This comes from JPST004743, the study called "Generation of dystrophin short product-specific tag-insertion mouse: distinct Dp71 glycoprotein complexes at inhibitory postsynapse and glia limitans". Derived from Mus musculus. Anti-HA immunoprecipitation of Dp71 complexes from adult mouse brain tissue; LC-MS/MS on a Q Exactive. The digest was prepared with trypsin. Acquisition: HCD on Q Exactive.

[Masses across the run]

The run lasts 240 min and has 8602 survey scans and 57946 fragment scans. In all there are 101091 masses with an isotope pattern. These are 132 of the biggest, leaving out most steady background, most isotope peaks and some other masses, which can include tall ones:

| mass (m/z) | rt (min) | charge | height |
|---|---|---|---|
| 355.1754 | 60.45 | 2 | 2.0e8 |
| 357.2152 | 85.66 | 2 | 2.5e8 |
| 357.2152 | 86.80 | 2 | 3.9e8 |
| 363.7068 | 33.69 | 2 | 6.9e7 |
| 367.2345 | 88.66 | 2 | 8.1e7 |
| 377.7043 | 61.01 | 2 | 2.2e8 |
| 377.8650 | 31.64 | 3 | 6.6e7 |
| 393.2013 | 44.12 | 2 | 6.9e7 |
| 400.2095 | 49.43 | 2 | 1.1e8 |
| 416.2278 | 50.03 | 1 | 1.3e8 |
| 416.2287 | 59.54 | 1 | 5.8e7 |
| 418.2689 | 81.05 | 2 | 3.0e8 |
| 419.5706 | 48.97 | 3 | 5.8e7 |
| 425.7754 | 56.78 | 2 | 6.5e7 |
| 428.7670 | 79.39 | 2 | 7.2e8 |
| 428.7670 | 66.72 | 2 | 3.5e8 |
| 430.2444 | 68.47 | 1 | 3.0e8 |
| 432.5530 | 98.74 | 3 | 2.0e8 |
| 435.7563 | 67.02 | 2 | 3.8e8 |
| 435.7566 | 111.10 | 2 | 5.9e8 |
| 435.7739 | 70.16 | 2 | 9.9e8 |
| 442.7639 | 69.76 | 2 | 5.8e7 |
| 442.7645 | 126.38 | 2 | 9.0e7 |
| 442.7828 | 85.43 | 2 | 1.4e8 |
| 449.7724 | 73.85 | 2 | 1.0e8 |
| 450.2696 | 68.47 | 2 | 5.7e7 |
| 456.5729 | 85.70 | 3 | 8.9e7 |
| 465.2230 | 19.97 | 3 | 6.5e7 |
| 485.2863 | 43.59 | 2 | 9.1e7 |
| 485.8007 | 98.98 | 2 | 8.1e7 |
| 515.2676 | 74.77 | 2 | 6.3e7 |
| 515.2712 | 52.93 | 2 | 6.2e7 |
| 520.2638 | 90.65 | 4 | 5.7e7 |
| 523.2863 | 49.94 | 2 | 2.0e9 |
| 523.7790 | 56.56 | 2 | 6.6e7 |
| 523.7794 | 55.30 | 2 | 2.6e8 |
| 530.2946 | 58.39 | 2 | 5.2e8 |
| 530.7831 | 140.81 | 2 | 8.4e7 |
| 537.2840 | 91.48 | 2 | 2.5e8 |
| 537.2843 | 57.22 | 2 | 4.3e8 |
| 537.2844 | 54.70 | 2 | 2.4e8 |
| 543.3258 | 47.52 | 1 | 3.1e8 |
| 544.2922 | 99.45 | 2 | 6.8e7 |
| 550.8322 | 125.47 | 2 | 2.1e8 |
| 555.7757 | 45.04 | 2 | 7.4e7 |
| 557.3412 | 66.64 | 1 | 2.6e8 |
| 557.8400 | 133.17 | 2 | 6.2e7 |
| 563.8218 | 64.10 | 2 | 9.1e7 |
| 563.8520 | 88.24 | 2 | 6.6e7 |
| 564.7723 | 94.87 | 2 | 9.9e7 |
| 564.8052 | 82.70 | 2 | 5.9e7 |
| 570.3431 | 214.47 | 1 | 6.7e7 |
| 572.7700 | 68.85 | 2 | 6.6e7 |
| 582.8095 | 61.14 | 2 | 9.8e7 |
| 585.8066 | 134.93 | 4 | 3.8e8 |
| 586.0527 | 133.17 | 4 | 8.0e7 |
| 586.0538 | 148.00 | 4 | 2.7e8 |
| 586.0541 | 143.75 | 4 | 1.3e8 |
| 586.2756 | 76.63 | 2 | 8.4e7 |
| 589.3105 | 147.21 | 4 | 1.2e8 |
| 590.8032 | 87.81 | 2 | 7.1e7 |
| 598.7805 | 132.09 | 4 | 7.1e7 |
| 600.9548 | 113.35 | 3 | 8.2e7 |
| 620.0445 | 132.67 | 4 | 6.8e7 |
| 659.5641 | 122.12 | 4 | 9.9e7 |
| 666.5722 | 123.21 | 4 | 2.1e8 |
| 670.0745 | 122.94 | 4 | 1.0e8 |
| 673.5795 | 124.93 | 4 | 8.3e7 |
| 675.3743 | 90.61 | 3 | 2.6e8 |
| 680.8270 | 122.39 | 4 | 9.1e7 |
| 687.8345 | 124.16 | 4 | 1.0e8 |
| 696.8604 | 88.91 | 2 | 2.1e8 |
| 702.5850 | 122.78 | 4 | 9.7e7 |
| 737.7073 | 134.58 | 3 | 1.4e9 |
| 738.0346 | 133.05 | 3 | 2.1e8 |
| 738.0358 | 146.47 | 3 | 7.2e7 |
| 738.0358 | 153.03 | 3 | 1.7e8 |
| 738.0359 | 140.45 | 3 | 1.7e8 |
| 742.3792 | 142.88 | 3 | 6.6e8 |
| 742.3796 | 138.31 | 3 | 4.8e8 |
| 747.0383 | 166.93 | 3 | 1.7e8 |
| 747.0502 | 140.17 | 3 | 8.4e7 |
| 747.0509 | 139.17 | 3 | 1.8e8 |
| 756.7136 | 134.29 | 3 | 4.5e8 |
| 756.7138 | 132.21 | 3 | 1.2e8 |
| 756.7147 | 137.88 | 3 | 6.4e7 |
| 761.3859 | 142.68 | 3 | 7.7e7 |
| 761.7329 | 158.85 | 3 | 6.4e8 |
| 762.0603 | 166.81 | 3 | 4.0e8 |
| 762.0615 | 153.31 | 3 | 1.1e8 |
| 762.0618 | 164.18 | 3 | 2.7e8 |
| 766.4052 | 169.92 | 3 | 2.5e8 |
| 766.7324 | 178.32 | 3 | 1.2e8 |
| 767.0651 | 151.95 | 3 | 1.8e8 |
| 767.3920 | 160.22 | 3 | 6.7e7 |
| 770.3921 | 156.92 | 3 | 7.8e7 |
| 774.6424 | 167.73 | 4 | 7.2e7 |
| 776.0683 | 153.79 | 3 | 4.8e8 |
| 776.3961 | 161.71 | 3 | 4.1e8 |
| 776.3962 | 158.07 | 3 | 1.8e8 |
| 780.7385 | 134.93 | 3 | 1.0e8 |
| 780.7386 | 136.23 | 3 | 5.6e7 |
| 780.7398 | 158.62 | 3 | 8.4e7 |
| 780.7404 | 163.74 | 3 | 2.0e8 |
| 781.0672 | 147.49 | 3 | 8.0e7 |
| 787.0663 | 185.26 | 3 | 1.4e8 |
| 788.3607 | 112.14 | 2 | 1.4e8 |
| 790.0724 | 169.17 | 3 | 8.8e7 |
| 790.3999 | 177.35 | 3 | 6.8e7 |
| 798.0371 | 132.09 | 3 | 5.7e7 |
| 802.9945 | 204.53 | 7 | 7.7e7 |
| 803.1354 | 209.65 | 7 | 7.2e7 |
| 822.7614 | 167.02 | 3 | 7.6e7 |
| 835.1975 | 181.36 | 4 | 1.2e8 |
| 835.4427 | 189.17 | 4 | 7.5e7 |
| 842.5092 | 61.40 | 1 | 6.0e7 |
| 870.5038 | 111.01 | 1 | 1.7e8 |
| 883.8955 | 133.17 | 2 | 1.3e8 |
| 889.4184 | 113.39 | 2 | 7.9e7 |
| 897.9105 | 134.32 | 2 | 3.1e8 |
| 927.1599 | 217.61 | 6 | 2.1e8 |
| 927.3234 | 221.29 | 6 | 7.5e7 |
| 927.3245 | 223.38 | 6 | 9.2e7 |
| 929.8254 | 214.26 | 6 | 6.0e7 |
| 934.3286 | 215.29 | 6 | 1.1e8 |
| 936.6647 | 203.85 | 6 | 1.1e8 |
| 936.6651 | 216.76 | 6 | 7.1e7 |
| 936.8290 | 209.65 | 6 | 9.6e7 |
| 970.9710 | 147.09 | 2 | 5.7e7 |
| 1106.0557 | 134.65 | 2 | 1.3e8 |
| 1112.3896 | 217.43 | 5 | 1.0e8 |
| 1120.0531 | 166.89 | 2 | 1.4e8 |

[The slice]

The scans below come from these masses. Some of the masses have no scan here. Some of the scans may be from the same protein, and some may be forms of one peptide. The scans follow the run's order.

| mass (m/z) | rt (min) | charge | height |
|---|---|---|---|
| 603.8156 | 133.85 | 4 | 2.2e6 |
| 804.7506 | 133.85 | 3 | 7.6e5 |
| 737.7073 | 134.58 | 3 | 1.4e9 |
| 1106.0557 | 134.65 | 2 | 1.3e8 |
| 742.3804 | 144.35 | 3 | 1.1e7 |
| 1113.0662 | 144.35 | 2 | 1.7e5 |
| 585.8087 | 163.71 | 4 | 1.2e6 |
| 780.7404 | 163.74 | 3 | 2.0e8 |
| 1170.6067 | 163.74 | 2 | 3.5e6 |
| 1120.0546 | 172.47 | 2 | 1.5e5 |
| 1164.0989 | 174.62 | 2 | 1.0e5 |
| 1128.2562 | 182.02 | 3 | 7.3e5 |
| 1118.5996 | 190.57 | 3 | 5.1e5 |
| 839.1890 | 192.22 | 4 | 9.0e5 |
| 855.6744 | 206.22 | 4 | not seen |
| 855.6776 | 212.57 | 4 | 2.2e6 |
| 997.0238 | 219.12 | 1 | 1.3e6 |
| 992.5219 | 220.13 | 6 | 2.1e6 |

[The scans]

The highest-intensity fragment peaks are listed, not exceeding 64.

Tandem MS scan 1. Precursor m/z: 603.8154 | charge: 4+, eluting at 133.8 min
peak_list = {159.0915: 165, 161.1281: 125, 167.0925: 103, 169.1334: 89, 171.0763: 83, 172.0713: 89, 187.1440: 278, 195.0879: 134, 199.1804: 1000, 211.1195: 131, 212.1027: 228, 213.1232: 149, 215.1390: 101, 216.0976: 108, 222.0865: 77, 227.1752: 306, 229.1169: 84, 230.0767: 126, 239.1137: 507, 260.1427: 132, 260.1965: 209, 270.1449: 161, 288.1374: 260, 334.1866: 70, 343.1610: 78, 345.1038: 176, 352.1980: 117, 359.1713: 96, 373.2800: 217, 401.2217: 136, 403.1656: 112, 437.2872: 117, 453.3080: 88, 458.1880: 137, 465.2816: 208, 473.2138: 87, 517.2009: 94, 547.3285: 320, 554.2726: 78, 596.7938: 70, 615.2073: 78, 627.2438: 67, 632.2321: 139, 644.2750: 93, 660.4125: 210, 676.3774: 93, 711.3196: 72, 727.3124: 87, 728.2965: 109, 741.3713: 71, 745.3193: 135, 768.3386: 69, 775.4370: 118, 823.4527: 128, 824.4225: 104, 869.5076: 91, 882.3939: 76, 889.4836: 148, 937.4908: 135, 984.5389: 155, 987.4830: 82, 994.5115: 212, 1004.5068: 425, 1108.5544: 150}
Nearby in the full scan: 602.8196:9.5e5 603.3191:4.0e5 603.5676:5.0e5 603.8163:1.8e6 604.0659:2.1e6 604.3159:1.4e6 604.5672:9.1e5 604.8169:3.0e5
Interpreted peaks: y2 +KL = 260.1965, y3 +I = 373.2800, y3(2+) = 187.1440, b2 +II = 227.1752, b4 +TH = 465.2816, b6 +PN = 676.3774, b7 +F = 823.4527, b8 +N = 937.4908, b9 +G = 994.5115, b10 +N = 1108.5544, b11-NH3(2+) = 596.7938, a2 = 199.1804, a4 = 437.2872, internal-ITH-H2O = 334.1866, internal-LDN = 343.1610, internal-DND = 345.1038, internal-ITH = 352.1980, internal-PNF = 359.1713, internal-LDND = 458.1880, internal-PNFN = 473.2138, internal-PNFNGN = 644.2750
Ranking:
1. IITHPNFNGNTLDNDIM[Oxidation]LIKL (confidence 0.90)
From: Trypsin (P00761, Sus scrofa), a common contaminant

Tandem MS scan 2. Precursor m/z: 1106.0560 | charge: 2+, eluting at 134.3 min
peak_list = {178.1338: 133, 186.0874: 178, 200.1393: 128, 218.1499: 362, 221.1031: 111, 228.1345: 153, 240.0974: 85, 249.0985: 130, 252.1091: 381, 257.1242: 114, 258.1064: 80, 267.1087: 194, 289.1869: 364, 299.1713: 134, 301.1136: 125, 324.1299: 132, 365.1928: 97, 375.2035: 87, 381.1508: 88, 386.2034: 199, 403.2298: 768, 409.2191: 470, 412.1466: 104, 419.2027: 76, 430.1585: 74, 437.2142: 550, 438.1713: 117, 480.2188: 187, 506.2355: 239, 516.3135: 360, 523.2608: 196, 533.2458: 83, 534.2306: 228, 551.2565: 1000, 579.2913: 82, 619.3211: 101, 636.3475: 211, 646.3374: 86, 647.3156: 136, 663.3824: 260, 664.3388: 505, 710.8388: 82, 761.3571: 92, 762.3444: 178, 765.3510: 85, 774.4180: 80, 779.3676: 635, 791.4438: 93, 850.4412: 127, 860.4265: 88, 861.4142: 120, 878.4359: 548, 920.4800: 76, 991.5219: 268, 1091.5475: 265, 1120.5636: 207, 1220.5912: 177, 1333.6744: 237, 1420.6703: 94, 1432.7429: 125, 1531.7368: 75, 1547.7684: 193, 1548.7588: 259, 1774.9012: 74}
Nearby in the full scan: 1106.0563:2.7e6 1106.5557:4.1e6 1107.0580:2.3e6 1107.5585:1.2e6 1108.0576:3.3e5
Interpreted peaks: y2 +AK = 218.1499, y3 +A = 289.1869, y4 +N = 403.2298, y5 +I = 516.3135, y6 +F = 663.3824, y7 +Q = 791.4438, y8 +E = 920.4800, y10 +GN = 1091.5475, y11 +E = 1220.5912, y12 +L = 1333.6744, y13 +V = 1432.7429, y14 +D = 1547.7684, y16 +NI = 1774.9012, b4 = 437.2142, b5 +N = 551.2565, b6 +I = 664.3388, b7 +D = 779.3676, b8 +V = 878.4359, b9 +L = 991.5219, b10 +E = 1120.5636, b13 +GNE = 1420.6703, b13(2+) = 710.8388, y2-H2O = 200.1393, y4-NH3 = 386.2034, y7-NH3 = 774.4180, b4-H2O = 419.2027, b5-H2O = 533.2458, b5-NH3 = 534.2306, b6-NH3 = 647.3156, b7-H2O = 761.3571, b7-NH3 = 762.3444, b8-H2O = 860.4265, b8-NH3 = 861.4142, a4 = 409.2191, a5 = 523.2608, a6 = 636.3475, a8 = 850.4412, internal-NA = 186.0874, internal-NI = 228.1345, internal-EQ-H2O = 240.0974, internal-EH-H2O = 249.0985, internal-HN = 252.1091, internal-NAA = 257.1242, internal-EQ = 258.1064, internal-EH = 267.1087, internal-INA = 299.1713, internal-EGN = 301.1136, internal-GEH = 324.1299, internal-HNI = 365.1928, internal-FIN = 375.2035, internal-EHN = 381.1508, internal-EGNE = 430.1585, internal-GEHN = 438.1713, internal-HNID = 480.2188, y14 M+1 = 1548.7588
Ranking:
1. LGEHNIDVLEGNEQFINAAK (confidence 0.99)
From: Trypsin (P00761, Sus scrofa), a common contaminant

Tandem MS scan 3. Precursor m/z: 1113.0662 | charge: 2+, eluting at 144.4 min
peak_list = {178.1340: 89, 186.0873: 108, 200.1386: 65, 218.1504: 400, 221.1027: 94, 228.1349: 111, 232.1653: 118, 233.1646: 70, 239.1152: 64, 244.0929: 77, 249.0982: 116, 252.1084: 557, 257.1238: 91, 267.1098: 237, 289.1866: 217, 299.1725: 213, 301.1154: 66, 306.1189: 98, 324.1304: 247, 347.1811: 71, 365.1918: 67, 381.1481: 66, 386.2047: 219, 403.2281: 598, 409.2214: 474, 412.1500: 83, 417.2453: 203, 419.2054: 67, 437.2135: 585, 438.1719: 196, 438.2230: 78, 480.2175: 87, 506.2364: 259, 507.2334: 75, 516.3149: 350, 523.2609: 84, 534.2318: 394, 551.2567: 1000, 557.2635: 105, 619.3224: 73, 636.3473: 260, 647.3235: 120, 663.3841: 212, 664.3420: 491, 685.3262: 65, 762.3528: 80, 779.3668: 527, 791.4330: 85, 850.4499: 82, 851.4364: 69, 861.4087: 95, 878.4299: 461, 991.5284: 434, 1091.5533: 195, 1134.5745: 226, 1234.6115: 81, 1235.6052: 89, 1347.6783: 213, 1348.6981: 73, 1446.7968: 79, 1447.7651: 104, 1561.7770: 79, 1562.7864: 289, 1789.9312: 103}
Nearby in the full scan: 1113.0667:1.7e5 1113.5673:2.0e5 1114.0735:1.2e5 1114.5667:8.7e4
Relative to scan 2, the neutral mass is about 14.02 Da heavier. Shared peaks include scan 2's b9, y2, y3, y4, y5, y6, y7 and y10. Shifted by that mass: that scan's b10 to 1134.5745, y11 to 1234.6115, y12 to 1347.6783, y14 to 1561.7770.
Interpreted peaks: y2 +AK = 218.1504, y3 +A = 289.1866, y4 +N = 403.2281, y5 +I = 516.3149, y6 +F = 663.3841, y7 +Q = 791.4330, y10 +GNE = 1091.5533, y11 +E[Methyl] = 1234.6115, y12 +L = 1347.6783, y14 +DV = 1561.7770, b4 = 437.2135, b5 +N = 551.2567, b6 +I = 664.3420, b7 +D = 779.3668, b8 +V = 878.4299, b9 +L = 991.5284, b10 +E[Methyl] = 1134.5745, y2-H2O = 200.1386, y4-NH3 = 386.2047, b4-H2O = 419.2054, b5-NH3 = 534.2318, b6-NH3 = 647.3235, b7-NH3 = 762.3528, b8-NH3 = 861.4087, a4 = 409.2214, a5 = 523.2609, a6 = 636.3473, internal-NA = 186.0873, internal-NI = 228.1349, internal-EH-CO = 239.1152, internal-NE = 244.0929, internal-EH-H2O = 249.0982, internal-HN = 252.1084, internal-NAA = 257.1238, internal-EH = 267.1098, internal-INA = 299.1725, internal-GNE = 301.1154, internal-GEH-H2O = 306.1189, internal-GEH = 324.1304, internal-HNI = 365.1918, internal-EHN = 381.1481, internal-GEHN = 438.1719, internal-HNID = 480.2175, y11 M+1 = 1235.6052
Ranking:
1. LGEHNIDVLE[Methyl]GNEQFINAAK (confidence 0.90)
From: Trypsin (P00761, Sus scrofa), a common contaminant

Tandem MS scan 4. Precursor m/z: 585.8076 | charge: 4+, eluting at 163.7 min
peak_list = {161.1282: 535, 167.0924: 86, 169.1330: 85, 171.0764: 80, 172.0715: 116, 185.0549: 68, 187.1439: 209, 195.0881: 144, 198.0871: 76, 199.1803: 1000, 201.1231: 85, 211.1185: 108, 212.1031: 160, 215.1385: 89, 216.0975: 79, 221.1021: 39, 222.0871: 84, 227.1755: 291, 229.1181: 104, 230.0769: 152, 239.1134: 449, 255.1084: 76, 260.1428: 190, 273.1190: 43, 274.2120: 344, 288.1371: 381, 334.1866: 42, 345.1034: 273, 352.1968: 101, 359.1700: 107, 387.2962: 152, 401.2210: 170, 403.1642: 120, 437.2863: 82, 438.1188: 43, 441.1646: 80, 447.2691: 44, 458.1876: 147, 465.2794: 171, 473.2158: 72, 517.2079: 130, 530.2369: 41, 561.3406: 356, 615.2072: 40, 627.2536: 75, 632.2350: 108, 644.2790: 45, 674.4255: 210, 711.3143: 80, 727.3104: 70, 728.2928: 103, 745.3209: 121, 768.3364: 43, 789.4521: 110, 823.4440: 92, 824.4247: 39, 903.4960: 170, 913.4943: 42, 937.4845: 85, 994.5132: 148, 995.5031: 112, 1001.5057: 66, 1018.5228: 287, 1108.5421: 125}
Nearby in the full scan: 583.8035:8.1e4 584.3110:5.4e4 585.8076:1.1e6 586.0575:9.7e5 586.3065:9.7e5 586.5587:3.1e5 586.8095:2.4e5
Compared with scan 1, the neutral mass is about 72.03 Da lighter. The peaks in common include that scan's b2, b4, b7, b8, b9 and b10.
Interpreted peaks: y3(2+) +LIK = 187.1439, y4 +M[Carbamidomethyl] = 561.3406, y5 +I = 674.4255, y6 +D = 789.4521, y7 +N = 903.4960, y8 +D = 1018.5228, b2 +II = 227.1755, b4 +TH = 465.2794, b7 +PNF = 823.4440, b8 +N = 937.4845, b9 +G = 994.5132, b10 +N = 1108.5421, y8-NH3 = 1001.5057, b4-H2O = 447.2691, a2 = 199.1803, a4 = 437.2863, internal-GNT-H2O = 255.1084, internal-GNT = 273.1190, internal-ITH-H2O = 334.1866, internal-DND = 345.1034, internal-ITH = 352.1968, internal-PNF = 359.1700, internal-LDND = 458.1876, internal-PNFN = 473.2158, internal-PNFNG = 530.2369, internal-PNFNGN = 644.2790
Ranking:
1. IITHPNFNGNTLDNDIM[Carbamidomethyl]LIK (confidence 0.85)
2. something else (confidence 0.15)
From: Trypsin (P00761, Sus scrofa), a common contaminant

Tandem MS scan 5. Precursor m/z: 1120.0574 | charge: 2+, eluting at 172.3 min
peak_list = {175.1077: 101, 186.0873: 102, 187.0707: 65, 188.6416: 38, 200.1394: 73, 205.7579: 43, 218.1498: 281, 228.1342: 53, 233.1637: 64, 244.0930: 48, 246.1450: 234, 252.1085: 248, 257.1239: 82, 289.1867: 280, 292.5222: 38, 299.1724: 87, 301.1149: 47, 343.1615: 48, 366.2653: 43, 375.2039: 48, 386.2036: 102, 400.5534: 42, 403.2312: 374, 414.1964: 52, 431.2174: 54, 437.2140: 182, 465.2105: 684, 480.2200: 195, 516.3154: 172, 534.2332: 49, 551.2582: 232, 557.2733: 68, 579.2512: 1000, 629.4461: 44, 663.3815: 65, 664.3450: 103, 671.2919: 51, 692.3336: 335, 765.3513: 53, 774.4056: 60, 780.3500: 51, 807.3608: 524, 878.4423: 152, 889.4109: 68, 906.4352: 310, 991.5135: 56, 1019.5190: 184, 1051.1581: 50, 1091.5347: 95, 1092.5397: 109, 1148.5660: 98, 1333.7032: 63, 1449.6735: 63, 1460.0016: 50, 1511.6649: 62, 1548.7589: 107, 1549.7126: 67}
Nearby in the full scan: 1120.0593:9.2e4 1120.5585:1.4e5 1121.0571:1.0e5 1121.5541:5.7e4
Against scan 2, this peptide measures about 28.00 Da heavier. The peaks in common include that scan's y2, y3, y4, y5, y6 and y10. Moved by the same mass: scan 2's b4 to 465.2105, b5 to 579.2512, b6 to 692.3336, b7 to 807.3608, b8 to 906.4352.
Interpreted peaks: y2 +AK = 218.1498, y3 +A = 289.1867, y4 +N = 403.2312, y5 +I = 516.3154, y6 +F = 663.3815, y10 = 1091.5347, b4 = 465.2105, b5 +N = 579.2512, b6 +I = 692.3336, b7 +D = 807.3608, b8 +V = 906.4352, b9 +L = 1019.5190, b10 +E = 1148.5660, y2-H2O = 200.1394, y4-NH3 = 386.2036, y7-NH3 = 774.4056, b8-NH3 = 889.4109, b14-NH3(2+) = 780.3500, a4 = 437.2140, a5 = 551.2582, a6 = 664.3450, a8 = 878.4423, a9 = 991.5135, internal-NA = 186.0873, internal-GE = 187.0707, internal-NI = 228.1342, internal-NE = 244.0930, internal-HN = 252.1085, internal-NAA = 257.1239, internal-INA = 299.1724, internal-EGN = 301.1149, internal-NID = 343.1615, internal-FIN = 375.2039, internal-LEGN = 414.1964, internal-HNID = 480.2200, y10 M+1 = 1092.5397
Ranking:
1. [Formyl]-LGEHNIDVLEGNEQFINAAK (confidence 0.70)
2. something else (confidence 0.30)
From: Trypsin (P00761, Sus scrofa), a common contaminant, if the peptide is right

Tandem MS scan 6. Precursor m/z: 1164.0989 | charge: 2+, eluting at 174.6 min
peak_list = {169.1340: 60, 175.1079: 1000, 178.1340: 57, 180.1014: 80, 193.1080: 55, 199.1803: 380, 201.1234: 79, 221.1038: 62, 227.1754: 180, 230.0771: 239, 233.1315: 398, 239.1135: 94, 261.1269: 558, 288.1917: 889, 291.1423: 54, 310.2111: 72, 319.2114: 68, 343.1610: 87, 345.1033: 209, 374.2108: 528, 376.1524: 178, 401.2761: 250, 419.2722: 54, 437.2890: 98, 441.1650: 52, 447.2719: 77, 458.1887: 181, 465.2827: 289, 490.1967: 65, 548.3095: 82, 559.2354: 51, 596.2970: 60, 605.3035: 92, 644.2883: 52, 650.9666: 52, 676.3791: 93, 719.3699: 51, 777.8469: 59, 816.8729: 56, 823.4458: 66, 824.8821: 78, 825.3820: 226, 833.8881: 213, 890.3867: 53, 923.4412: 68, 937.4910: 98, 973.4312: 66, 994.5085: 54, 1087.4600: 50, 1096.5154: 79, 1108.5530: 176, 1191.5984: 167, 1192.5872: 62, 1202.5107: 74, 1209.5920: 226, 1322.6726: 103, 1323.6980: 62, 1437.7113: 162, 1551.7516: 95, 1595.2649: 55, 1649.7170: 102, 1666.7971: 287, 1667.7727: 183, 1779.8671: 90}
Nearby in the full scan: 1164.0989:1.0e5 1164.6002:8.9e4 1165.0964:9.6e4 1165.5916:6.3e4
Interpreted peaks: no assignments
Ranking: unknown

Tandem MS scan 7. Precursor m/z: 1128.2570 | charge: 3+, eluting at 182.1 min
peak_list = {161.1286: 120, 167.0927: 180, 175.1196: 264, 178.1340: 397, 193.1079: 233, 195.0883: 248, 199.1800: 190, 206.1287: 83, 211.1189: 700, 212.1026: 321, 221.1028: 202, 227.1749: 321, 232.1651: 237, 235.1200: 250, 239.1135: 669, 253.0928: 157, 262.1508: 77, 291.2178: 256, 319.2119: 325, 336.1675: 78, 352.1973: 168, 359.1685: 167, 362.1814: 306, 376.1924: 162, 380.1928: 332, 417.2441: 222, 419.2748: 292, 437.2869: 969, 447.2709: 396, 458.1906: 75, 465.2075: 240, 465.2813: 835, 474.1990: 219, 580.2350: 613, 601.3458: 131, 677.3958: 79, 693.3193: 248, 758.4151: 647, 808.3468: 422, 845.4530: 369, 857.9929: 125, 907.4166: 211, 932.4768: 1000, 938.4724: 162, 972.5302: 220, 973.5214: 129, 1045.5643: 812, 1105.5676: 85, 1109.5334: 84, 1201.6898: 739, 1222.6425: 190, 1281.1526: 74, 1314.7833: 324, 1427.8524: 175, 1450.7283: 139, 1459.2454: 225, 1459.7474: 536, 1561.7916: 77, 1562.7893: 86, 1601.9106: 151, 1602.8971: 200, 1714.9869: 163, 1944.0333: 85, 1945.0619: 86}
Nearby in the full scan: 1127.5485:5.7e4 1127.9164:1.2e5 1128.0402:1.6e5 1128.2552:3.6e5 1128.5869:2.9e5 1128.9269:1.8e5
Interpreted peaks: y1 +R = 175.1196, y2 +S = 262.1508, y3 +N = 376.1924, y7 = 758.4151, y8 +S = 845.4530, y9 +S = 932.4768, y10 +L = 1045.5643, y17(2+) = 973.5214, y26(2+) = 1459.7474, b2 +II = 227.1749, b4 +TH = 465.2813, y3-NH3 = 359.1685, y26-H2O(2+) = 1450.7283, b4-H2O = 447.2709, a2 = 199.1800, a4 = 437.2869, internal-THP = 336.1675, internal-ITH = 352.1973
Ranking:
1. IITHPNFNGNTLDND[Carbamidomethyl]IM[Oxidation]LIKLSSPATLNSR (confidence 0.20)
2. IITHPNFNGNTLDNDIM[Oxidation]LIK[Carbamidomethyl]LSSPATLNSR (confidence 0.15)
3. something else (confidence 0.65)
From: Trypsin (P00761, Sus scrofa), a common contaminant, if the peptide is right

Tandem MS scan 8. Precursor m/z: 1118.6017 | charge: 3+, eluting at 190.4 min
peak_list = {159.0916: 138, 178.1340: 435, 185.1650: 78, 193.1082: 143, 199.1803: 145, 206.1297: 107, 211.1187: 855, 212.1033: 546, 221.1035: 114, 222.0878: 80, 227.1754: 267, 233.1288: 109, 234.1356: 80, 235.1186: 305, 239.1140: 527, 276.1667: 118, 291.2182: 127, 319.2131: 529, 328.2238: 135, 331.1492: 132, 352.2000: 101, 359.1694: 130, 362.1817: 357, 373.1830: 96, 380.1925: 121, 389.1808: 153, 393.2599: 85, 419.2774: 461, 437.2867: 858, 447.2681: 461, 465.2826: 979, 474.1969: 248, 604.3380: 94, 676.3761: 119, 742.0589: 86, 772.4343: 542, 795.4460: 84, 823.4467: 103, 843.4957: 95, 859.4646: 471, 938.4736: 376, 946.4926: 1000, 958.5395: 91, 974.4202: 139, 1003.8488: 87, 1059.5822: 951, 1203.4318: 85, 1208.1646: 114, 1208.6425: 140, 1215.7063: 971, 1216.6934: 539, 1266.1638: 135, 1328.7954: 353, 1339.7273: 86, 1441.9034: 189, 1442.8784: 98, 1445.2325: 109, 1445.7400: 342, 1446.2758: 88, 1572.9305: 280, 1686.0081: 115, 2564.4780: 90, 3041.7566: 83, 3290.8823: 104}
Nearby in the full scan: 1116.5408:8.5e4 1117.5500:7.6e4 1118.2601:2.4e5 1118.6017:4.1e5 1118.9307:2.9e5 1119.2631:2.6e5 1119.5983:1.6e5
Interpreted peaks: no assignments
Ranking: no peptide assigned

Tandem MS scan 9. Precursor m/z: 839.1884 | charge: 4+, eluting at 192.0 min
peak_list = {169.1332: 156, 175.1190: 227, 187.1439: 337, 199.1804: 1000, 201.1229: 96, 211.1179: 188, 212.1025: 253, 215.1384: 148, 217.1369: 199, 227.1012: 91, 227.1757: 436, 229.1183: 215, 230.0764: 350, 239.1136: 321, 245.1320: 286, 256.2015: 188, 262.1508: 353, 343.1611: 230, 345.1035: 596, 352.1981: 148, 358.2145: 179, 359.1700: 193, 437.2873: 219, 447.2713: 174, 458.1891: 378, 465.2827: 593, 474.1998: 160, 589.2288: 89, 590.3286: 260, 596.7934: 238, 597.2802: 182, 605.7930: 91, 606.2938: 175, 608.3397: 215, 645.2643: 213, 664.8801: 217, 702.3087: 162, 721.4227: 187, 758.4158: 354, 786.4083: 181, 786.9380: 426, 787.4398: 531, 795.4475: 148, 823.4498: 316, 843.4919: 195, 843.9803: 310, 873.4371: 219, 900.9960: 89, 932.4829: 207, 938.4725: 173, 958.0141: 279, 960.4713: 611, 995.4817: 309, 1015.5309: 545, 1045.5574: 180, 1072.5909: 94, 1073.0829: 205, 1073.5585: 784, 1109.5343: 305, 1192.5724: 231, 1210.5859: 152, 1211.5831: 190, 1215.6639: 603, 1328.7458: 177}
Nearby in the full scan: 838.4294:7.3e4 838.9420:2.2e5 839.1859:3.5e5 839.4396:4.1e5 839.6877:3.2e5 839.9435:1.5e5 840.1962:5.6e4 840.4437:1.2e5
Interpreted peaks: y1 +R = 175.1190, y2 +S = 262.1508, y5 +TLN = 590.3286, y7 +PA = 758.4158, y8 +S[Formyl] = 873.4371, y9 +S = 960.4713, y10 +L = 1073.5585, b2 +II = 227.1757, b4 +TH = 465.2827, b7 +PNF = 823.4498, y3-NH3 = 359.1700, b4-H2O = 447.2713, b11-NH3 = 1192.5724, b11-NH3(2+) = 596.7934, a2 = 199.1804, a4 = 437.2873, a7 = 795.4475, internal-LDN = 343.1611, internal-DND = 345.1035, internal-ITH = 352.1981, internal-LDND = 458.1891
Ranking:
1. IITHPNFNGNTLDNDIM[Oxidation]LIKLSS[Formyl]PATLNSR (confidence 0.35)
2. something else (confidence 0.65)
From: Trypsin (P00761, Sus scrofa), a common contaminant, if the peptide is right

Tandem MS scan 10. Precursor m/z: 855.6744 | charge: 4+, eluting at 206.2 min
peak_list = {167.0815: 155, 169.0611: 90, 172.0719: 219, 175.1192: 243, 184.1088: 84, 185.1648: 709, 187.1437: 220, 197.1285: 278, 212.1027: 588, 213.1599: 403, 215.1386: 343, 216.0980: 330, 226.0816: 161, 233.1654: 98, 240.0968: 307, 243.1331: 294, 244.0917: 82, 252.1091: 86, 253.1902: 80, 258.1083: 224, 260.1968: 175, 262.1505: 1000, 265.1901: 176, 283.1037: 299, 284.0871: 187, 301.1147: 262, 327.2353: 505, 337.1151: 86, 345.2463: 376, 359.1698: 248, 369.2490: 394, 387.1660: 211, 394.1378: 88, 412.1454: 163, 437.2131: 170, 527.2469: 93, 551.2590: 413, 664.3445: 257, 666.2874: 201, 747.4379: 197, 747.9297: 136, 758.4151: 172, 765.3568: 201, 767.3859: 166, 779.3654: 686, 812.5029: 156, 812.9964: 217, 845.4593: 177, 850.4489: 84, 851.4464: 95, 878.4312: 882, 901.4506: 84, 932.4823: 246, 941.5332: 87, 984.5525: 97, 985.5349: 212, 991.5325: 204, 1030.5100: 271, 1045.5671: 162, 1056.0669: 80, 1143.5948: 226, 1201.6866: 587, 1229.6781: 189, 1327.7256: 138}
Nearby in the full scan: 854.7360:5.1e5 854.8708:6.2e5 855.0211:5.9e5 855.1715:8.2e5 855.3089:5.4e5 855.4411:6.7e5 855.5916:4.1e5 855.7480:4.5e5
Compared with scan 2, this peptide measures about 1208.57 Da heavier. The peaks in common include that scan's b4, b5, b6, b7, b8 and b9.
Interpreted peaks: y6 = 666.2874, y21(3+) = 767.3859, b4 = 437.2131, b5 +N = 551.2590, b6 +I = 664.3445, b7 +D = 779.3654, b8 +V = 878.4312, b9 +L = 991.5325, y2-H2O = 216.0980, y4-H2O = 387.1660, a8 = 850.4489, internal-EGN-H2O = 283.1037, internal-EGN = 301.1147, internal-PNF = 359.1698
Ranking:
1. LGEHNIDVLEGNEQFINAAKIITHPNFNGNT (confidence 0.90)
From: Trypsin (P00761, Sus scrofa), a common contaminant

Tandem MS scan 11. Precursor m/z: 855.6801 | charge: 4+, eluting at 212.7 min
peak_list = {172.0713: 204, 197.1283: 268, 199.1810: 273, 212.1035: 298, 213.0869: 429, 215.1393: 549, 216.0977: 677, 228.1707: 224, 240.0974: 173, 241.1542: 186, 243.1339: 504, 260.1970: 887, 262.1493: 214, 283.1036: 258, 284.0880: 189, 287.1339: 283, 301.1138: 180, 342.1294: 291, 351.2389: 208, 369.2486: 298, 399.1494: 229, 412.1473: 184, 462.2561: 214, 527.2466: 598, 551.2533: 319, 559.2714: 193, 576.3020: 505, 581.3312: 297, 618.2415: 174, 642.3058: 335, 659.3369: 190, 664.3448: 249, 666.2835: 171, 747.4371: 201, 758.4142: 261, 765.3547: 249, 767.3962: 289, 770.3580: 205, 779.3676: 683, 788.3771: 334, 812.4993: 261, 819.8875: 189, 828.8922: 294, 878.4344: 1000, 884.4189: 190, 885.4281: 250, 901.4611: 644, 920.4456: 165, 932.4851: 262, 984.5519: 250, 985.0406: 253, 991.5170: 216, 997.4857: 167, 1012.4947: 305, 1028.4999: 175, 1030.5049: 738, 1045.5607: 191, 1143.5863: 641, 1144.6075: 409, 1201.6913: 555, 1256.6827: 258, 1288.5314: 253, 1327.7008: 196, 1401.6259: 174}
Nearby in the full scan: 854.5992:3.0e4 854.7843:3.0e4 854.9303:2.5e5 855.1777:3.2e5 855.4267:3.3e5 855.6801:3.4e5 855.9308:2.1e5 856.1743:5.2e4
The same precursor as scan 10, but 6 min later. The peaks in common include scan 10's b5, b6, b7, b8, b9, y6 and y21(3+).
Interpreted peaks: y6 = 666.2835, y21(3+) = 767.3962, b5 = 551.2533, b6 +I = 664.3448, b7 +D = 779.3676, b8 +V = 878.4344, b9 +L = 991.5170, b18(2+) = 997.4857, y2-H2O = 216.0977, internal-EGN-H2O = 283.1036, internal-EGN = 301.1138
Ranking:
1. LGEHNIDVLEGNEQFINAAKIITHPNFNGNT (confidence 0.90)
From: Trypsin (P00761, Sus scrofa), a common contaminant

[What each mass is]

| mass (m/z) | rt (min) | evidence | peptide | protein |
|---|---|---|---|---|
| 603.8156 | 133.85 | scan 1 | IITHPNFNGNTLDNDIM[Oxidation]LIKL | Trypsin (P00761) of Sus scrofa, a contaminant |
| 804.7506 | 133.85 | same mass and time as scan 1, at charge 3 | IITHPNFNGNTLDNDIM[Oxidation]LIKL | Trypsin (P00761) of Sus scrofa, a contaminant |
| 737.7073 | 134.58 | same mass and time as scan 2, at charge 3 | LGEHNIDVLEGNEQFINAAK | Trypsin (P00761) of Sus scrofa, a contaminant |
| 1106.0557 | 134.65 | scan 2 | LGEHNIDVLEGNEQFINAAK | Trypsin (P00761) of Sus scrofa, a contaminant |
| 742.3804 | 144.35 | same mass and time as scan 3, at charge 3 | LGEHNIDVLE[Methyl]GNEQFINAAK | Trypsin (P00761) of Sus scrofa, a contaminant |
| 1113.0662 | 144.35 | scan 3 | LGEHNIDVLE[Methyl]GNEQFINAAK | Trypsin (P00761) of Sus scrofa, a contaminant |
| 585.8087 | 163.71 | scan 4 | IITHPNFNGNTLDNDIM[Carbamidomethyl]LIK | Trypsin (P00761) of Sus scrofa, a contaminant |
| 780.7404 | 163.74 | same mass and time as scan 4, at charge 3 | IITHPNFNGNTLDNDIM[Carbamidomethyl]LIK | Trypsin (P00761) of Sus scrofa, a contaminant |
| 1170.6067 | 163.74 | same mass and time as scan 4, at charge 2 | IITHPNFNGNTLDNDIM[Carbamidomethyl]LIK | Trypsin (P00761) of Sus scrofa, a contaminant |
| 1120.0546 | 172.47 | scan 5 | [Formyl]-LGEHNIDVLEGNEQFINAAK (uncertain) | Trypsin (P00761) of Sus scrofa, a contaminant, if the peptide is right |
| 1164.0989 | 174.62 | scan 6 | not assigned | - |
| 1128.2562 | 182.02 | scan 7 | IITHPNFNGNTLDND[Carbamidomethyl]IM[Oxidation]LIKLSSPATLNSR (only a guess) | Trypsin (P00761) of Sus scrofa, a contaminant, if the peptide is right |
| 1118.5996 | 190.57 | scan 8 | not assigned | - |
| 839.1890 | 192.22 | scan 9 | IITHPNFNGNTLDNDIM[Oxidation]LIKLSS[Formyl]PATLNSR (only a guess) | Trypsin (P00761) of Sus scrofa, a contaminant, if the peptide is right |
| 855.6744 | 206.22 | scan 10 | LGEHNIDVLEGNEQFINAAKIITHPNFNGNT | Trypsin (P00761) of Sus scrofa, a contaminant |
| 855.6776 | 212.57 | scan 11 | LGEHNIDVLEGNEQFINAAKIITHPNFNGNT | Trypsin (P00761) of Sus scrofa, a contaminant |
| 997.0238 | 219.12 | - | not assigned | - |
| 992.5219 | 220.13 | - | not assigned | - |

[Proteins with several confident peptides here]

- Scans 1, 2, 3, 4, 10 and 11: 4 peptides of Trypsin (P00761, Sus scrofa), a common contaminant. These scans cover residues 58-98 of its 231 residues. Scans 5, 7 and 9 may belong here too.